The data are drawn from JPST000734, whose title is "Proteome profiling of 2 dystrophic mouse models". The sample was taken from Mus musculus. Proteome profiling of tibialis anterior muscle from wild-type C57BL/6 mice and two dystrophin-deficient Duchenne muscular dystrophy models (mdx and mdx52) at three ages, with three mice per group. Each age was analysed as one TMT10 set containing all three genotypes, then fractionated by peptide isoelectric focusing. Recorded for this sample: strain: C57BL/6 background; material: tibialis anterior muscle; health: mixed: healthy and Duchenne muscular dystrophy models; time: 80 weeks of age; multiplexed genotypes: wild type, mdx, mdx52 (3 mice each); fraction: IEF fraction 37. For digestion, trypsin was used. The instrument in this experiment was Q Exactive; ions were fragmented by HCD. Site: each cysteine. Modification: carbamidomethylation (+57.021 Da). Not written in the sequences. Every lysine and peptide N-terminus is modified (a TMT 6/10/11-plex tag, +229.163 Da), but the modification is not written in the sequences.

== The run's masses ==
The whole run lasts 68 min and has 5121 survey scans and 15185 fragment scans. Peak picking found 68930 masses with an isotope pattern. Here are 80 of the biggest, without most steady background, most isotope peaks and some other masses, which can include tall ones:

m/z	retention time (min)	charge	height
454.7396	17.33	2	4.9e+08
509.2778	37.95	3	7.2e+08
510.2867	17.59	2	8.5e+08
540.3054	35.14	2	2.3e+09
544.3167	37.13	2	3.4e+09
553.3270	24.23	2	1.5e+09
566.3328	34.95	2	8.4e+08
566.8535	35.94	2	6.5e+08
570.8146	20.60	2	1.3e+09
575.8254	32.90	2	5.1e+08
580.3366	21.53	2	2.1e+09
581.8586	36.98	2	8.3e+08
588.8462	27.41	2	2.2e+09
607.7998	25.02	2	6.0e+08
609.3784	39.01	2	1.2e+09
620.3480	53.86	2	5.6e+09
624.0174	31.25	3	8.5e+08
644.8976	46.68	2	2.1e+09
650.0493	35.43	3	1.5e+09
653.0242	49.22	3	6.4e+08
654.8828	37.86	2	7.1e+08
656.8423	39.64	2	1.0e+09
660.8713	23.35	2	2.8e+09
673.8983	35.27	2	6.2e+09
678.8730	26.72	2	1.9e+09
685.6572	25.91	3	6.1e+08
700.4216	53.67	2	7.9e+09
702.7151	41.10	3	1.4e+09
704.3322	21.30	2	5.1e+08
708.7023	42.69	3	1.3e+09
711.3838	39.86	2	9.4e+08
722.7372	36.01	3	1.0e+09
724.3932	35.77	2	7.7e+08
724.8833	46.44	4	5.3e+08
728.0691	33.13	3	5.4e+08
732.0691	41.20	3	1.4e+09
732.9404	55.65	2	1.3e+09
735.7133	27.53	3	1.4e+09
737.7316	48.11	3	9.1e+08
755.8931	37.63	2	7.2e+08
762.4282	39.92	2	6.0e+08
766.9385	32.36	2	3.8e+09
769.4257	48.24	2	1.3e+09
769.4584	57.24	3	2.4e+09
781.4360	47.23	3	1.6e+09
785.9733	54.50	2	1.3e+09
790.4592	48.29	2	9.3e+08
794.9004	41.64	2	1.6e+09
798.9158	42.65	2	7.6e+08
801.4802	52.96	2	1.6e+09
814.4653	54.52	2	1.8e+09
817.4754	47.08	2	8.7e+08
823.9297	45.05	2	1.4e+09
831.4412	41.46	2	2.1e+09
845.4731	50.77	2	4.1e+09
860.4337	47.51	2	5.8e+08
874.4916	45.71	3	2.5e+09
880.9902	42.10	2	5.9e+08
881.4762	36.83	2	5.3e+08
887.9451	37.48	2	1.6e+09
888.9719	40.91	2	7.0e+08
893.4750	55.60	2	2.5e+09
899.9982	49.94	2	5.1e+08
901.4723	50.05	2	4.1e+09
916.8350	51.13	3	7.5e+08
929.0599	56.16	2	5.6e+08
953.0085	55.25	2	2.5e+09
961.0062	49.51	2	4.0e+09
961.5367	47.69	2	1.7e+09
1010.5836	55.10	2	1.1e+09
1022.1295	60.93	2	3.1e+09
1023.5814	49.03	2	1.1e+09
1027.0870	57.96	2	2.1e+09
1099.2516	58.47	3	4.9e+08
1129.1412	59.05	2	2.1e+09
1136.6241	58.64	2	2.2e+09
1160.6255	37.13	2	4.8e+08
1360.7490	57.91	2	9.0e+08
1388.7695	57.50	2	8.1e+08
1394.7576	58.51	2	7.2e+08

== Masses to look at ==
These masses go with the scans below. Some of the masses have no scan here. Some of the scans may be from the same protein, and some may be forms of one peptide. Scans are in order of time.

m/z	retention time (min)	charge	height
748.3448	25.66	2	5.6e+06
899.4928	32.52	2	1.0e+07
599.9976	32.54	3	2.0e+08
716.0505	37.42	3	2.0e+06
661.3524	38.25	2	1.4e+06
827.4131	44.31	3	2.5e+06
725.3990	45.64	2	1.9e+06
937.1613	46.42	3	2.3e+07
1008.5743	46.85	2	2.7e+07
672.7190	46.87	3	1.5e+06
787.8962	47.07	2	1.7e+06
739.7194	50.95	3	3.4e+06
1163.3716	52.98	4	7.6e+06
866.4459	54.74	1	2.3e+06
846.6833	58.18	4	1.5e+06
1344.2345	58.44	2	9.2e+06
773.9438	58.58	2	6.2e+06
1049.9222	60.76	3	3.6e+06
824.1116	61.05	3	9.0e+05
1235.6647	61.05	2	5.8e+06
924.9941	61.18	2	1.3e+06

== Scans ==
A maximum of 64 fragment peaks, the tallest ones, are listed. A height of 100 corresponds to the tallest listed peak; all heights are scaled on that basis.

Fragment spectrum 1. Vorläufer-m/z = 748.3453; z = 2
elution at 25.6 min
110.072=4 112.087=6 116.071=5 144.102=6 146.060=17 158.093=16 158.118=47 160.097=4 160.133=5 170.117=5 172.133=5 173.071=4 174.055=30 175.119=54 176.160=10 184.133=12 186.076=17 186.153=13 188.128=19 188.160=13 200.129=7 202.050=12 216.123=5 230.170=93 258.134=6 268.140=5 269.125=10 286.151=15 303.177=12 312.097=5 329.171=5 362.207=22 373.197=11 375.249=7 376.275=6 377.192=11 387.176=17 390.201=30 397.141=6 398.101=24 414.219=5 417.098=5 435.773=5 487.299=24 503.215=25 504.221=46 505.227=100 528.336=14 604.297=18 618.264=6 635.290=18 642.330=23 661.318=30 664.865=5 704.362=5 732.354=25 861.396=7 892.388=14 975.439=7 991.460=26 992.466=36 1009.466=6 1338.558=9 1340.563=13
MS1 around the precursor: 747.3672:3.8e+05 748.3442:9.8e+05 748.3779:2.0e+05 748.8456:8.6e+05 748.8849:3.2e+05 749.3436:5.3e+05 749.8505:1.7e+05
Top candidate: CDVGAENW[Dioxidation]QR
Posterior probability: 90%
From: Myomesin-1 (Myom1, Q62234)
Ions assigned: 175.119 y1, 303.177 y2, 635.290 y4, 892.388 y7, 991.460 y8, 390.201 b1, 505.227 b2, 604.297 b3, 661.318 b4, 732.354 b5, 861.396 b6, 975.439 b7, 158.093 y1-NH3, 286.151 y2-NH3, 504.221 y3-NH3, 618.264 y4-NH3, 362.207 a1, 704.362 a5, 112.087 R-NH3 immonium, 230.170 tag ion

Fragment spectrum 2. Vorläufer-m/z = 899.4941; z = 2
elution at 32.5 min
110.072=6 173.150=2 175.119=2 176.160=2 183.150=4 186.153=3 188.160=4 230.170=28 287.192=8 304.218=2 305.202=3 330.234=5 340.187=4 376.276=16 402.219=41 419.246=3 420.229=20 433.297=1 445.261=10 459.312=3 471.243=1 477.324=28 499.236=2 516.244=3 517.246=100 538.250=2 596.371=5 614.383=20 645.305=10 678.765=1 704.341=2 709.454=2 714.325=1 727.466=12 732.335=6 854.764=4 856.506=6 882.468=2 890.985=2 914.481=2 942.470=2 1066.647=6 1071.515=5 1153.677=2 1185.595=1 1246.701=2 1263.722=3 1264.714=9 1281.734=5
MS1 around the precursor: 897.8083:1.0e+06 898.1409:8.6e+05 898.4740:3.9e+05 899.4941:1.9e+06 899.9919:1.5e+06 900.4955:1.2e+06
Top candidate: GDN[Deamidated]QSPIELHTK
Posterior probability: 99%
From: Carbonic anhydrase 3 (Ca3, P16015)
Ions assigned: 376.276 y1, 477.324 y2, 614.383 y3, 727.466 y4, 856.506 y5, 1066.647 y7, 1153.677 y8, 1281.734 y9, 287.192 b1, 402.219 b2, 517.246 b3, 645.305 b4, 732.335 b5, 942.470 b7, 1071.515 b8, 459.312 y2-H2O, 596.371 y3-H2O, 709.454 y4-H2O, 1263.722 y9-H2O, 1264.714 y9-NH3, 499.236 b3-H2O, 714.325 b5-H2O, 704.341 a5, 914.481 a7, 890.985 parent-NH3++, 340.187 int PIE, 110.072 H immonium, 230.170 tag ion

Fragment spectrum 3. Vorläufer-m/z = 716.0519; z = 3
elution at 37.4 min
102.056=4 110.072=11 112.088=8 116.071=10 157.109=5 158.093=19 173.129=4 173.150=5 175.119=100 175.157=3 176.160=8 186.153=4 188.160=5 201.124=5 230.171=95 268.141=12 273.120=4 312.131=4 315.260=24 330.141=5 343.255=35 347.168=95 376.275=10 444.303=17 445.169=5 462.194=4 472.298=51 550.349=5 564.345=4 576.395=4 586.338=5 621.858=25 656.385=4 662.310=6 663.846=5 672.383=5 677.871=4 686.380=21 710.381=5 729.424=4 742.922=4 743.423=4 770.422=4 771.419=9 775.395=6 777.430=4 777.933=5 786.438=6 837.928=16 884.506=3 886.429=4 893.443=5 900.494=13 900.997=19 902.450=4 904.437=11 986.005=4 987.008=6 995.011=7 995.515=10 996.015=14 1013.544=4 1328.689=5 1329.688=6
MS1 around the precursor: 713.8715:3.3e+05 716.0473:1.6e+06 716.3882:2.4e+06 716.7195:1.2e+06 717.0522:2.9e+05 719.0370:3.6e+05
Top candidate: LEPSNKDEISIDGDR
Posterior probability: 75%
Ions assigned: 175.119 y1, 347.168 y3, 462.194 y4, 662.310 y6, 775.395 y7, 904.437 y8, 837.928 y13++, 902.450 y14++, 343.255 b1, 472.298 b2, 656.385 b4, 770.422 b5, 564.345 b6++, 621.858 b7++, 686.380 b8++, 742.922 b9++, 786.438 b10++, 900.494 b12++, 157.109 y1-H2O, 158.093 y1-NH3, 273.120 y2-NH3, 330.141 y3-NH3, 445.169 y4-NH3, 886.429 y8-H2O, 893.443 y14-H2O++, 677.871 b8-NH3++, 777.430 b10-H2O++, 315.260 a1, 444.303 a2, 710.381 parent-NH3+++, 173.129 int IS-CO, 201.124 int IS, 771.419 int PSNKD, 102.056 E immonium, 112.088 R-NH3 immonium, 230.171 tag ion, 743.423 b9++ M+1, 777.933 b10-H2O++ M+1, 900.997 b12++ M+1

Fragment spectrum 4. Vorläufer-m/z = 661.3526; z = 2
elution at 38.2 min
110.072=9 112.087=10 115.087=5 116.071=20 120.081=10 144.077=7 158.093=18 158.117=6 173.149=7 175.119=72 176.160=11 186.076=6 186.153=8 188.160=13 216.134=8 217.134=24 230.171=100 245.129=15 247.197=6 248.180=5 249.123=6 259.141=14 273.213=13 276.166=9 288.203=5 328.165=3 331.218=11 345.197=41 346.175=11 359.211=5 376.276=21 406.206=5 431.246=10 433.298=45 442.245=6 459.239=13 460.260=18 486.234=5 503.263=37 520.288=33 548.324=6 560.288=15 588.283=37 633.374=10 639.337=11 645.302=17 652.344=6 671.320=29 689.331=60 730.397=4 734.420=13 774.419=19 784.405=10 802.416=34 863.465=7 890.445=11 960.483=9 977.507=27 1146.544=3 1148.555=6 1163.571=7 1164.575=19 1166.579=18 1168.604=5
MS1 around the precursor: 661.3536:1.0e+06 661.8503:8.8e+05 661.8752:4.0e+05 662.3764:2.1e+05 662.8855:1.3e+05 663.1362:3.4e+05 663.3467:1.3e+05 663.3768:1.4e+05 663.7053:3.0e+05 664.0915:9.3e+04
Top candidate: DNETIPFTR
Posterior probability: 99%
From: Myopalladin (Mypn, Q5DTJ9)
Ions assigned: 175.119 y1, 276.166 y2, 520.288 y4, 633.374 y5, 734.420 y6, 863.465 y7, 977.507 y8, 345.197 b1, 459.239 b2, 588.283 b3, 689.331 b4, 802.416 b5, 158.093 y1-NH3, 259.141 y2-NH3, 406.206 y3-NH3, 503.263 y4-NH3, 960.483 y8-NH3, 671.320 b4-H2O, 784.405 b5-H2O, 431.246 a2, 560.288 a3, 774.419 a5, 652.344 parent-H2O++, 217.134 int PF-CO, 245.129 int PF, 249.123 int FT, 328.165 int PFT-H2O, 346.175 int PFT, 112.087 R-NH3 immonium, 120.081 F immonium, 230.171 tag ion

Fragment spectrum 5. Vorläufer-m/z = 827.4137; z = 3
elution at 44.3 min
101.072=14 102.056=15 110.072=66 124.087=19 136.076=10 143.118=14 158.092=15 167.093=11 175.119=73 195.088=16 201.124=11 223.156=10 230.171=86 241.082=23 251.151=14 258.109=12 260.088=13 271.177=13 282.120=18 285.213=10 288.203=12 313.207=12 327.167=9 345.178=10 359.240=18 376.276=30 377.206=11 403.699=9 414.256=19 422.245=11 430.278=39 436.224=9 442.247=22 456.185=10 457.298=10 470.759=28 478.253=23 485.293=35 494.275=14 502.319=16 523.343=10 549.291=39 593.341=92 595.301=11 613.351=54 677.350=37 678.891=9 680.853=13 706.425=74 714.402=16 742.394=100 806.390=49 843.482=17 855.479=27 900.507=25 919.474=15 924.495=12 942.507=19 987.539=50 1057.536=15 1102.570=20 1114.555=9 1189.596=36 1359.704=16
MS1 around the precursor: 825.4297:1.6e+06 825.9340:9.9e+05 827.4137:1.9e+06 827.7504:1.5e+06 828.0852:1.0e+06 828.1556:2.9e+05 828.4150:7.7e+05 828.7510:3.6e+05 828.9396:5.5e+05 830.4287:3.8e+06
Top candidate: M[Oxidation]TAQELSN[Deamidated]GISDSGHLYAALR
Posterior probability: 90%
From: Presequence protease, mitochondrial (Pitrm1, Q8K411)
Ions assigned: 175.119 y1, 288.203 y2, 359.240 y3, 430.278 y4, 593.341 y5, 706.425 y6, 843.482 y7, 422.245 y7++, 900.507 y8, 987.539 y9, 494.275 y9++, 1102.570 y10, 1189.596 y11, 595.301 y11++, 1359.704 y13, 377.206 b1, 478.253 b2, 549.291 b3, 677.350 b4, 806.390 b5, 919.474 b6, 158.092 y1-NH3, 271.177 y2-NH3, 442.247 y8-NH3++, 414.256 b2-CH4SO, 485.293 b3-CH4SO, 613.351 b4-CH4SO, 742.394 b5-CH4SO, 855.479 b6-CH4SO, 942.507 b7-CH4SO, 1057.536 b8-CH4SO, 1114.555 b9-CH4SO, 167.093 int GH-CO, 195.088 int GH, 201.124 int LS, 223.156 int HL-CO, 251.151 int HL, 258.109 int QE, 260.088 int SN[Deamidated]G, 282.120 int SGH, 101.072 Q immonium, 102.056 E immonium, 110.072 H immonium, 136.076 Y immonium, 230.171 tag ion

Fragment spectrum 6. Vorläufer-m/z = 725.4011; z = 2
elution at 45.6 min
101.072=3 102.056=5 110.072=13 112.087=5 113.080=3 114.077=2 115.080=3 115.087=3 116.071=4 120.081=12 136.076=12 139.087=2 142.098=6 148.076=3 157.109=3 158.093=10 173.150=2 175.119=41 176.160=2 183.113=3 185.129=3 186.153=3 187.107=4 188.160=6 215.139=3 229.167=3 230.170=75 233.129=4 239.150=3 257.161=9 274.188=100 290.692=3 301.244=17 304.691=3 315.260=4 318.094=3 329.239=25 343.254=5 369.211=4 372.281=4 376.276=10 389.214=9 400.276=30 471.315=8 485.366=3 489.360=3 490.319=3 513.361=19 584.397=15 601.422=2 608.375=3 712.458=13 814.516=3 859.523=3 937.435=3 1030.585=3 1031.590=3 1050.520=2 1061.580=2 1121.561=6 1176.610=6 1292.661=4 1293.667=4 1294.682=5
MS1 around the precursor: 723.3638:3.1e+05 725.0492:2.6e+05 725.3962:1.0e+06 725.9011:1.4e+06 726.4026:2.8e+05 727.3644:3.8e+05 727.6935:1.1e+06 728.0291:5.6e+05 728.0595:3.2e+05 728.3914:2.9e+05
Top candidate: VAIAQFSDDVR
Posterior probability: 99%
From: Collagen alpha-3(VI) chain (Col6a3, E9PWQ3)
Ions assigned: 175.119 y1, 274.188 y2, 389.214 y3, 937.435 y8, 1050.520 y9, 1121.561 y10, 329.239 b1, 400.276 b2, 513.361 b3, 584.397 b4, 712.458 b5, 859.523 b6, 1061.580 b8, 1176.610 b9, 157.109 y1-H2O, 158.093 y1-NH3, 257.161 y2-NH3, 301.244 a1, 372.281 a2, 485.366 a3, 185.129 int AI, 318.094 int SDD, 101.072 Q immonium, 112.087 R-NH3 immonium, 120.081 F immonium, 230.170 tag ion

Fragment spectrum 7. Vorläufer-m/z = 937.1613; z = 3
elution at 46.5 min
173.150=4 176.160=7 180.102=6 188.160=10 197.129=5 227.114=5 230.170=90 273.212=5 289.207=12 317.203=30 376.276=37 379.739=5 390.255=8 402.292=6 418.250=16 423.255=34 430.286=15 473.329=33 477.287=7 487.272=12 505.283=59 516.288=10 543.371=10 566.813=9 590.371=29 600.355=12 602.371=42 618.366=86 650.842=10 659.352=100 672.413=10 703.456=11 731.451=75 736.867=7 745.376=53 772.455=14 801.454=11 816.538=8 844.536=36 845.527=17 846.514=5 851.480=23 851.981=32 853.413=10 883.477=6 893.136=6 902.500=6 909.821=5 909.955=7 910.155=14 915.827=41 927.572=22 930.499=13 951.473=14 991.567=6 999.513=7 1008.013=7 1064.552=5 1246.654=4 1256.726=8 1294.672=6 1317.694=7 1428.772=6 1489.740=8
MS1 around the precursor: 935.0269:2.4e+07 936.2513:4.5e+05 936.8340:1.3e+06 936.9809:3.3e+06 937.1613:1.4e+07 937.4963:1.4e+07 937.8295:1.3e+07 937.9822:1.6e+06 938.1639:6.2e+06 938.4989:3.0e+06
Top candidate: STSIIIM[Oxidation]LTDGDANTGESRPEK
Posterior probability: 99%
From: Inter-alpha-trypsin inhibitor heavy chain H3 (Itih3, Q61704)
Ions assigned: 376.276 y1, 602.371 y3, 379.739 y4++, 423.255 y5++, 516.288 y7++, 566.813 y8++, 1246.654 y9, 1317.694 y10, 659.352 y10++, 1489.740 y12, 745.376 y12++, 853.413 y14++, 909.955 y15++, 317.203 b1, 418.250 b2, 505.283 b3, 618.366 b4, 731.451 b5, 844.536 b6, 991.567 b7, 650.842 y10-NH3++, 736.867 y12-NH3++, 487.272 b3-H2O, 600.355 b4-H2O, 927.572 b7-CH4SO, 1256.726 b10-CH4SO, 1428.772 b12-CH4SO, 289.207 a1, 390.255 a2, 477.287 a3, 590.371 a4, 703.456 a5, 816.538 a6, 915.827 parent-CH4SO+++, 230.170 tag ion

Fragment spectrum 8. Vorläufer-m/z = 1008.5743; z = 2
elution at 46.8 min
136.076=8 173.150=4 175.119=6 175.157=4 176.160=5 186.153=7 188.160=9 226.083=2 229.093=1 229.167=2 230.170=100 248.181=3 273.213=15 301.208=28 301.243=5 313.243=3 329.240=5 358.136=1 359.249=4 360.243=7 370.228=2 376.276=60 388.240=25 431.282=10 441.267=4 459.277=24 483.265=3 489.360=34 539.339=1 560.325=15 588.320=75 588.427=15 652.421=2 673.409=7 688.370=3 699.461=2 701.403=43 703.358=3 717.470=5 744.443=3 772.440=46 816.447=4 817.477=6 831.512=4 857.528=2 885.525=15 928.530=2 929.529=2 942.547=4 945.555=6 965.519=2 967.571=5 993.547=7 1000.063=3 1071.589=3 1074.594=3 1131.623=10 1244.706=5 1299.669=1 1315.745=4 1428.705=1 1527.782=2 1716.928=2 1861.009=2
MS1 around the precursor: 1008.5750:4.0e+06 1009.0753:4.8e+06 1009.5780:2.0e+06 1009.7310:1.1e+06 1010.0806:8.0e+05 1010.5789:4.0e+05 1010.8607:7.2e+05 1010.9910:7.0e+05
Top candidate: ASAELALGENNEVLK
Posterior probability: 99%
From: Aspartate aminotransferase, mitochondrial (Got2, P05202)
Ions assigned: 376.276 y1, 489.360 y2, 588.427 y3, 717.470 y4, 831.512 y5, 945.555 y6, 1074.594 y7, 1131.623 y8, 1244.706 y9, 1315.745 y10, 301.208 b1, 388.240 b2, 459.277 b3, 588.320 b4, 701.403 b5, 772.440 b6, 885.525 b7, 942.547 b8, 1071.589 b9, 1299.669 b11, 1428.705 b12, 1527.782 b13, 359.249 y1-NH3, 699.461 y4-H2O, 928.530 y6-NH3, 370.228 b2-H2O, 441.267 b3-H2O, 273.213 a1, 360.243 a2, 431.282 a3, 560.325 a4, 673.409 a5, 744.443 a6, 857.528 a7, 1000.063 parent-NH3++, 229.093 int NN, 358.136 int ENN, 230.170 tag ion, 929.529 y6-NH3 M+1

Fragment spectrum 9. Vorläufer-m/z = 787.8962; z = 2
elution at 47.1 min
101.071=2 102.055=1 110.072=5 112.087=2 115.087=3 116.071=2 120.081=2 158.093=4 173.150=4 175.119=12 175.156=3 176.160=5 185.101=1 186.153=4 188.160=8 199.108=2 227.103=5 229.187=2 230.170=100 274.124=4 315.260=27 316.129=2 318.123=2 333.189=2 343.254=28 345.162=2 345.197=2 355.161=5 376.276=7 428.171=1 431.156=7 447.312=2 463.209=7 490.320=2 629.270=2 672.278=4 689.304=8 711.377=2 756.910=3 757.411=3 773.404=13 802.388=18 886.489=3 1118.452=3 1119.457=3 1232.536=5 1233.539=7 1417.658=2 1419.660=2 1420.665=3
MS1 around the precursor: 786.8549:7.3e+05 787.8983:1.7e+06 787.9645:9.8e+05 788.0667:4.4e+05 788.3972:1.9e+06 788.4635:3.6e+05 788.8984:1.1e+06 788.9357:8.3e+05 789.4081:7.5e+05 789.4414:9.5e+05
Top candidate: LPW[Dioxidation]DIPEQCR
Posterior probability: 85%
From: Carnitine O-palmitoyltransferase 1, muscle isoform (Cpt1b, Q924X2)
Ions assigned: 175.119 y1, 463.209 y3, 689.304 y5, 802.388 y6, 1232.536 y9, 343.254 b1, 773.404 b4, 886.489 b5, 158.093 y1-NH3, 318.123 y2-NH3, 672.278 y5-NH3, 1118.452 y8-NH3, 315.260 a1, 355.161 int PEQ, 431.156 int PW[Dioxidation]D, 101.071 Q immonium, 102.055 E immonium, 112.087 R-NH3 immonium, 230.170 tag ion, 1119.457 y8-NH3 M+1

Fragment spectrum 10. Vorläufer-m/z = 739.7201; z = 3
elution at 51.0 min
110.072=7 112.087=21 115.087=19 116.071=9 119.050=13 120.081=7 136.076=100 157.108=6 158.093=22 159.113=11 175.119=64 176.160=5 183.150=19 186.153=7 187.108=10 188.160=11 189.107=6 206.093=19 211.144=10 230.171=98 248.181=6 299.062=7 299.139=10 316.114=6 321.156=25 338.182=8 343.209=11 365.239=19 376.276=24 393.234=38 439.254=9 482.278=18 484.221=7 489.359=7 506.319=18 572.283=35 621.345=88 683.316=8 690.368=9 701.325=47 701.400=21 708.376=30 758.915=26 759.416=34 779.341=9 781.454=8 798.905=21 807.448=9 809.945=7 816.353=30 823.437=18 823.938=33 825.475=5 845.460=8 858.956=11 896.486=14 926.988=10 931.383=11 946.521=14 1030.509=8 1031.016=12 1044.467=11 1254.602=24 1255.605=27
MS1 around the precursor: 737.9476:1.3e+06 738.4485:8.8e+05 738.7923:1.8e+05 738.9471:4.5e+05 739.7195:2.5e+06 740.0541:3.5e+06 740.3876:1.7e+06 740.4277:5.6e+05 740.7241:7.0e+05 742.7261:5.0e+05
Top candidate: YLDSVRPLLDDEAYYR
Posterior probability: 99%
From: Carnitine O-palmitoyltransferase 1, muscle isoform (Cpt1b, Q924X2)
Ions assigned: 175.119 y1, 338.182 y2, 572.283 y4, 701.325 y5, 816.353 y6, 931.383 y7, 1044.467 y8, 1254.602 y10, 798.905 y13++, 393.234 b1, 506.319 b2, 621.345 b3, 708.376 b4, 807.448 b5, 482.278 b6++, 701.400 b10++, 758.915 b11++, 823.437 b12++, 858.956 b13++, 157.108 y1-H2O, 158.093 y1-NH3, 321.156 y2-NH3, 484.221 y3-NH3, 683.316 y5-H2O, 690.368 b4-H2O, 946.521 b6-NH3, 365.239 a1, 159.113 int SV-CO, 183.150 int PL-CO, 187.108 int SV, 211.144 int PL, 316.114 int DEA, 343.209 int SVR, 439.254 int PLLD, 112.087 R-NH3 immonium, 136.076 Y immonium, 230.171 tag ion, 759.416 b11++ M+1, 823.938 b12++ M+1, 1255.605 y10 M+1

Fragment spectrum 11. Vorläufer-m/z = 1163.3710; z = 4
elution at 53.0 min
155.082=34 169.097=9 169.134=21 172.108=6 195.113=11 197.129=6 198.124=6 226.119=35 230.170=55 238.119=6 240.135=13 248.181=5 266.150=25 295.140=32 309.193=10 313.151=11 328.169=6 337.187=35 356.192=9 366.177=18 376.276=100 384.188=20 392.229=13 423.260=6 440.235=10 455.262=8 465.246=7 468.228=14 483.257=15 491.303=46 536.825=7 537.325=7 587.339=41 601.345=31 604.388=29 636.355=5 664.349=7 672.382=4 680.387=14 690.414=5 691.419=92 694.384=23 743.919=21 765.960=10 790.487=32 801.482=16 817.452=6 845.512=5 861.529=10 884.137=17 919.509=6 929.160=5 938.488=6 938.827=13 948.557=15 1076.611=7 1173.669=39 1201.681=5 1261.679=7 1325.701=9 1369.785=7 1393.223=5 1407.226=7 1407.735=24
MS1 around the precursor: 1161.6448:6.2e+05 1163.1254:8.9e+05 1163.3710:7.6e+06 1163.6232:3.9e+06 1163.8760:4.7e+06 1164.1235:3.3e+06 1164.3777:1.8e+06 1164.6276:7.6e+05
Top candidate: EKEVQEWVFSEGEKQEYPPAAMPVPGASAVSLDK as its M+1 isotope
Posterior probability: 70%
Competing matches: EKEVQEWVFSEGEKQ[Deamidated]EYPPAAMPVPGASAVSLDK (confidence 15%)
From: Cardiomyopathy-associated protein 5 (Cmya5, Q70KF4)
Ions assigned for the first candidate: 376.276 y1, 491.303 y2, 604.388 y3, 691.419 y4, 790.487 y5, 861.529 y6, 948.557 y7, 1076.611 y9, 1173.669 y10, 587.339 y10++, 1369.785 y12, 845.512 b3, 423.260 b3++, 536.825 b5++, 1201.681 b6, 601.345 b6++, 694.384 b7++, 743.919 b8++, 817.452 b9++, 1325.701 b16++, 884.137 b16+++, 1407.226 b17++, 938.488 b17+++, 155.082 int PG, 169.097 int PA, 169.134 int PV-CO, 195.113 int PP, 197.129 int PV, 226.119 int PGA, 240.135 int PAA, 266.150 int PPA, 313.151 int PGAS, 328.169 int MPV, 337.187 int PPAA, 384.188 int PGASA, 468.228 int PPAAM, 483.257 int PGASAV, 230.170 tag ion, 537.325 b5++ M+1, 938.827 b17+++ M+1, 1407.735 b17++ M+1

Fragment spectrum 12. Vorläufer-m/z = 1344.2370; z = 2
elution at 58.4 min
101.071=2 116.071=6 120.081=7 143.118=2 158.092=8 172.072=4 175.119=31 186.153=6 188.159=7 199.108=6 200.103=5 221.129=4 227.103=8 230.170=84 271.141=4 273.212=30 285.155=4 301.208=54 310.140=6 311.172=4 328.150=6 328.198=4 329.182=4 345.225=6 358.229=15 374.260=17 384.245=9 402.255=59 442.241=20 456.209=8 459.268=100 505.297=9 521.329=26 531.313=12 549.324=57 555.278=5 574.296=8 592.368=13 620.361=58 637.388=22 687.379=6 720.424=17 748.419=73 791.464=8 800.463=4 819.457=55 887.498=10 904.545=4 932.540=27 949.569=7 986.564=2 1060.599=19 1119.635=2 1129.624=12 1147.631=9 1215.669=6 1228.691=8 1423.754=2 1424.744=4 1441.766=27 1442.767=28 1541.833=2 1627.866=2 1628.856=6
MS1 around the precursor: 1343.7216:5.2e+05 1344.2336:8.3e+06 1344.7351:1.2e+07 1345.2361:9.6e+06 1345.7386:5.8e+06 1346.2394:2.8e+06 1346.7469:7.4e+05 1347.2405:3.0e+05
Top candidate: ATFAQALQSVPETQVSILDNGLR
Posterior probability: 99%
From: Cytochrome b-c1 complex subunit 1, mitochondrial (Uqcrc1, Q9CZ13)
Ions assigned: 175.119 y1, 345.225 y3, 459.268 y4, 574.296 y5, 687.379 y6, 800.463 y7, 887.498 y8, 986.564 y9, 1215.669 y11, 1441.766 y13, 1627.866 y15, 301.208 b1, 402.255 b2, 549.324 b3, 620.361 b4, 748.419 b5, 819.457 b6, 932.540 b7, 1060.599 b8, 1147.631 b9, 158.092 y1-NH3, 328.198 y3-NH3, 442.241 y4-NH3, 1423.754 y13-H2O, 1424.744 y13-NH3, 384.245 b2-H2O, 531.313 b3-H2O, 1129.624 b9-H2O, 1228.691 b10-H2O, 273.212 a1, 374.260 a2, 521.329 a3, 592.368 a4, 720.424 a5, 791.464 a6, 904.545 a7, 1119.635 a9, 172.072 int NG, 199.108 int PE-CO, 200.103 int AQ, 227.103 int PE, 271.141 int AQA, 285.155 int NGL, 310.140 int PET-H2O, 311.172 int LQS-H2O, 328.150 int PET, 329.182 int LQS, 456.209 int PETQ, 555.278 int PETQV, 101.071 Q immonium, 120.081 F immonium, 230.170 tag ion, 1442.767 y13 M+1

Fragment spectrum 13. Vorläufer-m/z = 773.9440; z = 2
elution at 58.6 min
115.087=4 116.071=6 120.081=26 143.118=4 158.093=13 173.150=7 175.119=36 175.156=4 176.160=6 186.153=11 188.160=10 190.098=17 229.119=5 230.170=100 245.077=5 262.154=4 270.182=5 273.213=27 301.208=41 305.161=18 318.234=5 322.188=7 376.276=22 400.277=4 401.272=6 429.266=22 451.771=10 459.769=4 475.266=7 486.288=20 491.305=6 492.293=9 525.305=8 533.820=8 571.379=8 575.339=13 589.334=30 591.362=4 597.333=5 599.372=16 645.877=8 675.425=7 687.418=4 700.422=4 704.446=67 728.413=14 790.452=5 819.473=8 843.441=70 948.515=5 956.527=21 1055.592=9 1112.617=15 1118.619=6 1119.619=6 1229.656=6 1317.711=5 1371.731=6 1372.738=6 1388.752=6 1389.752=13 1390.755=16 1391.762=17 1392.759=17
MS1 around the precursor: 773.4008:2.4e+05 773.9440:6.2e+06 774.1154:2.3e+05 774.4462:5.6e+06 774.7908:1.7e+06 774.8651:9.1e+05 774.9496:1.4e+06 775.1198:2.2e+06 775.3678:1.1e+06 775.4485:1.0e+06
Top candidate: AQGLEDLVGIFR
Posterior probability: 99%
From: WD repeat, SAM and U-box domain-containing protein 1 (Wdsub1, Q9D0I6)
Ions assigned: 175.119 y1, 322.188 y2, 492.293 y4, 591.362 y5, 704.446 y6, 819.473 y7, 948.515 y8, 1118.619 y10, 301.208 b1, 429.266 b2, 486.288 b3, 599.372 b4, 728.413 b5, 843.441 b6, 956.527 b7, 1055.592 b8, 1112.617 b9, 158.093 y1-NH3, 305.161 y2-NH3, 475.266 y4-NH3, 687.418 y6-NH3, 1229.656 y11-NH3, 273.213 a1, 401.272 a2, 571.379 a4, 700.422 a5, 229.119 int DL, 245.077 int ED, 270.182 int LVG, 120.081 F immonium, 230.170 tag ion, 1119.619 y10 M+1

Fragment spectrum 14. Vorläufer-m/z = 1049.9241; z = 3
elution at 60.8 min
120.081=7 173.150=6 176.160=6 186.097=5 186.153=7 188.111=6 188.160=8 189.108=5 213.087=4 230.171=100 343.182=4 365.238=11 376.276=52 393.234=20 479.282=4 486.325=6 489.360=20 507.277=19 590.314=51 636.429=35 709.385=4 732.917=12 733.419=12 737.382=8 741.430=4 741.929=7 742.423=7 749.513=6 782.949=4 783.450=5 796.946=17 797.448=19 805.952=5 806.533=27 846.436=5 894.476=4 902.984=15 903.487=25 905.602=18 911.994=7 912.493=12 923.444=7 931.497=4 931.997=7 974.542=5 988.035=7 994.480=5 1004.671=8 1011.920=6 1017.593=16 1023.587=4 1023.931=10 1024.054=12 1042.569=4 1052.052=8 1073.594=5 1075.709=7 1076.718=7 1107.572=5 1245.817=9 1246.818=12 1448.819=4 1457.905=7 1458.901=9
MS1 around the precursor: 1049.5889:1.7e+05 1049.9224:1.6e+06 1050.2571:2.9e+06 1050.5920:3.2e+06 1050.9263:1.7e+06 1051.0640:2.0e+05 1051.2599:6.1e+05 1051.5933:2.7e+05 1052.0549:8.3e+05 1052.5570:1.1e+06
Top candidate: YNT[Phospho]FGEALKQPDGIAVVGIFLK
Posterior probability: 98%
From: Carbonic anhydrase 3 (Ca3, P16015)
Ions assigned: 376.276 y1, 489.360 y2, 636.429 y3, 749.513 y4, 806.533 y5, 905.602 y6, 1004.671 y7, 1075.709 y8, 1245.817 y10, 1457.905 y12, 393.234 b1, 507.277 b2, 590.314 b3-H3PO4, 737.382 b4-H3PO4, 923.444 b6-H3PO4, 994.480 b7-H3PO4, 1107.572 b8-H3PO4, 732.917 b9-H3PO4++, 796.946 b10-H3PO4++, 902.984 b12-H3PO4++, 931.497 b13-H3PO4++, 988.035 b14-H3PO4++, 365.238 a1, 479.282 a2, 213.087 int PD, 486.325 int KQ, 120.081 F immonium, 230.171 tag ion, 733.419 b9-H3PO4++ M+1, 797.448 b10-H3PO4++ M+1, 903.487 b12-H3PO4++ M+1, 931.997 b13-H3PO4++ M+1, 1076.718 y8 M+1, 1246.818 y10 M+1, 1458.901 y12 M+1

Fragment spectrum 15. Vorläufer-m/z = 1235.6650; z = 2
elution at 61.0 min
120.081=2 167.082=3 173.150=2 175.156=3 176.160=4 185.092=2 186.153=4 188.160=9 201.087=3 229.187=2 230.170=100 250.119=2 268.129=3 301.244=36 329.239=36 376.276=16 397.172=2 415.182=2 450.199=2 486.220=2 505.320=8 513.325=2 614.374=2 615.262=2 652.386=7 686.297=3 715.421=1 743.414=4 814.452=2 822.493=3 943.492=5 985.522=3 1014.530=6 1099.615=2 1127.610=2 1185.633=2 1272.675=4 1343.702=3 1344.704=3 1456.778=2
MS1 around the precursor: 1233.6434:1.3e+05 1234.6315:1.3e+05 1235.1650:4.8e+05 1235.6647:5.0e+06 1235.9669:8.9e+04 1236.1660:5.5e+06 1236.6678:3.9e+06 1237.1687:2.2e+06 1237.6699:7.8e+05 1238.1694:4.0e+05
Top candidate: VPSTEAEALASSLM[Dioxidation]GLFEK
Posterior probability: 90%
From: Rab GDP dissociation inhibitor beta (Gdi2, Q61598)
Ions assigned: 376.276 y1, 505.320 y2, 652.386 y3, 822.493 y5, 985.522 y6, 1185.633 y8, 1272.675 y9, 1343.702 y10, 1456.778 y11, 329.239 b1, 513.325 b3, 614.374 b4, 743.414 b5, 814.452 b6, 943.492 b7, 1014.530 b8, 1127.610 b9, 301.244 a1, 715.421 a5, 1099.615 a9, 167.082 int PS-H2O, 185.092 int PS, 201.087 int EA, 415.182 int PSTE, 486.220 int PSTEA, 615.262 int PSTEAE, 120.081 F immonium, 230.170 tag ion, 1344.704 y10 M+1

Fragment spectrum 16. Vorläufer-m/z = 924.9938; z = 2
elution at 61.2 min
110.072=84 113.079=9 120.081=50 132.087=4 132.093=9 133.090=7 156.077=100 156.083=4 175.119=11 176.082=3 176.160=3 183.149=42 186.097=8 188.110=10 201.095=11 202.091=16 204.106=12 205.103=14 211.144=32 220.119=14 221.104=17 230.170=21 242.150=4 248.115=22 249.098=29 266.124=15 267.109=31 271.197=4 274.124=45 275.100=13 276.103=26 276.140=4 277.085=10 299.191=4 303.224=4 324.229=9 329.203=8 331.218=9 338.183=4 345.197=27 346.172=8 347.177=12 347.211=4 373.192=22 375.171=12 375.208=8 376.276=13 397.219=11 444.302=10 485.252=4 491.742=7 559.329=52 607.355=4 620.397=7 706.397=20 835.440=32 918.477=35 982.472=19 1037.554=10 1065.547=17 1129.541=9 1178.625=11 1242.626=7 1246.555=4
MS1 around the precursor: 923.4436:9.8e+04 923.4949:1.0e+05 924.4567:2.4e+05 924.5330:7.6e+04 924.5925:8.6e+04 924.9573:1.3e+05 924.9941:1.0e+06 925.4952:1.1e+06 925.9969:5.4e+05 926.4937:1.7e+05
Top candidate: TLDFEM[Oxidation]FLPILQH
Posterior probability: 99%
From: Myosin light chain 4 (Myl4, P09541)
Ions assigned: 156.077 y1, 397.219 y3, 607.355 y5, 331.218 b1, 444.302 b2, 559.329 b3, 706.397 b4, 835.440 b5, 982.472 b6, 1129.541 b7, 1242.626 b8, 266.124 y2-H2O, 267.109 y2-NH3, 918.477 b6-CH4SO, 1065.547 b7-CH4SO, 1178.625 b8-CH4SO, 303.224 a1, 183.149 int LP-CO, 211.144 int LP, 242.150 int LQ, 277.085 int EM[Oxidation], 324.229 int LPI, 110.072 H immonium, 120.081 F immonium, 230.170 tag ion

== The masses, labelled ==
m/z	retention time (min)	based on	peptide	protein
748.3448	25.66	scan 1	CDVGAENW[Dioxidation]QR	Myom1
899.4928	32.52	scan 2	GDN[Deamidated]QSPIELHTK	Ca3
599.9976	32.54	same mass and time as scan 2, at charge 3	GDN[Deamidated]QSPIELHTK	Ca3
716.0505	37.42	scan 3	LEPSNKDEISIDGDR (uncertain)	-
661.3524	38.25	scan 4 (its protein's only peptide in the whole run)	DNETIPFTR	Mypn (rests on one peptide)
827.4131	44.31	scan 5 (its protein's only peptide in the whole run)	M[Oxidation]TAQELSN[Deamidated]GISDSGHLYAALR	Pitrm1 (rests on one peptide)
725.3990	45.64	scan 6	VAIAQFSDDVR	Col6a3
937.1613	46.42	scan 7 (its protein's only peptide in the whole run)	STSIIIM[Oxidation]LTDGDANTGESRPEK	Itih3 (rests on one peptide)
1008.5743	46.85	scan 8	ASAELALGENNEVLK	Got2
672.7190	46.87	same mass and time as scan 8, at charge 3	ASAELALGENNEVLK	Got2
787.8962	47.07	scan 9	LPW[Dioxidation]DIPEQCR	Cpt1b
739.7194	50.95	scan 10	YLDSVRPLLDDEAYYR	Cpt1b
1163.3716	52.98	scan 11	EKEVQEWVFSEGEKQEYPPAAMPVPGASAVSLDK as its M+1 isotope (uncertain)	Cmya5
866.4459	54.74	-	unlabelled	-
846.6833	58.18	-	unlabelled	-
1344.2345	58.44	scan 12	ATFAQALQSVPETQVSILDNGLR	Uqcrc1
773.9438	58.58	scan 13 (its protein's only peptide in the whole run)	AQGLEDLVGIFR	Wdsub1 (rests on one peptide)
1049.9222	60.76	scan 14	YNT[Phospho]FGEALKQPDGIAVVGIFLK	Ca3
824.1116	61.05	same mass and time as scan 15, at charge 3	VPSTEAEALASSLM[Dioxidation]GLFEK	Gdi2
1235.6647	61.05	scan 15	VPSTEAEALASSLM[Dioxidation]GLFEK	Gdi2
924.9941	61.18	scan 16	TLDFEM[Oxidation]FLPILQH	Myl4

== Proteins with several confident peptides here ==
- Scans 2 and 14: 2 peptides of Carbonic anhydrase 3 (Ca3, P16015). These scans cover residues 25-36 and 127-148 of its 260 residues.
- Scans 9 and 10: 2 peptides of Carnitine O-palmitoyltransferase 1, muscle isoform (Cpt1b, Q924X2). These scans cover residues 188-203 and 518-527 of its 772 residues.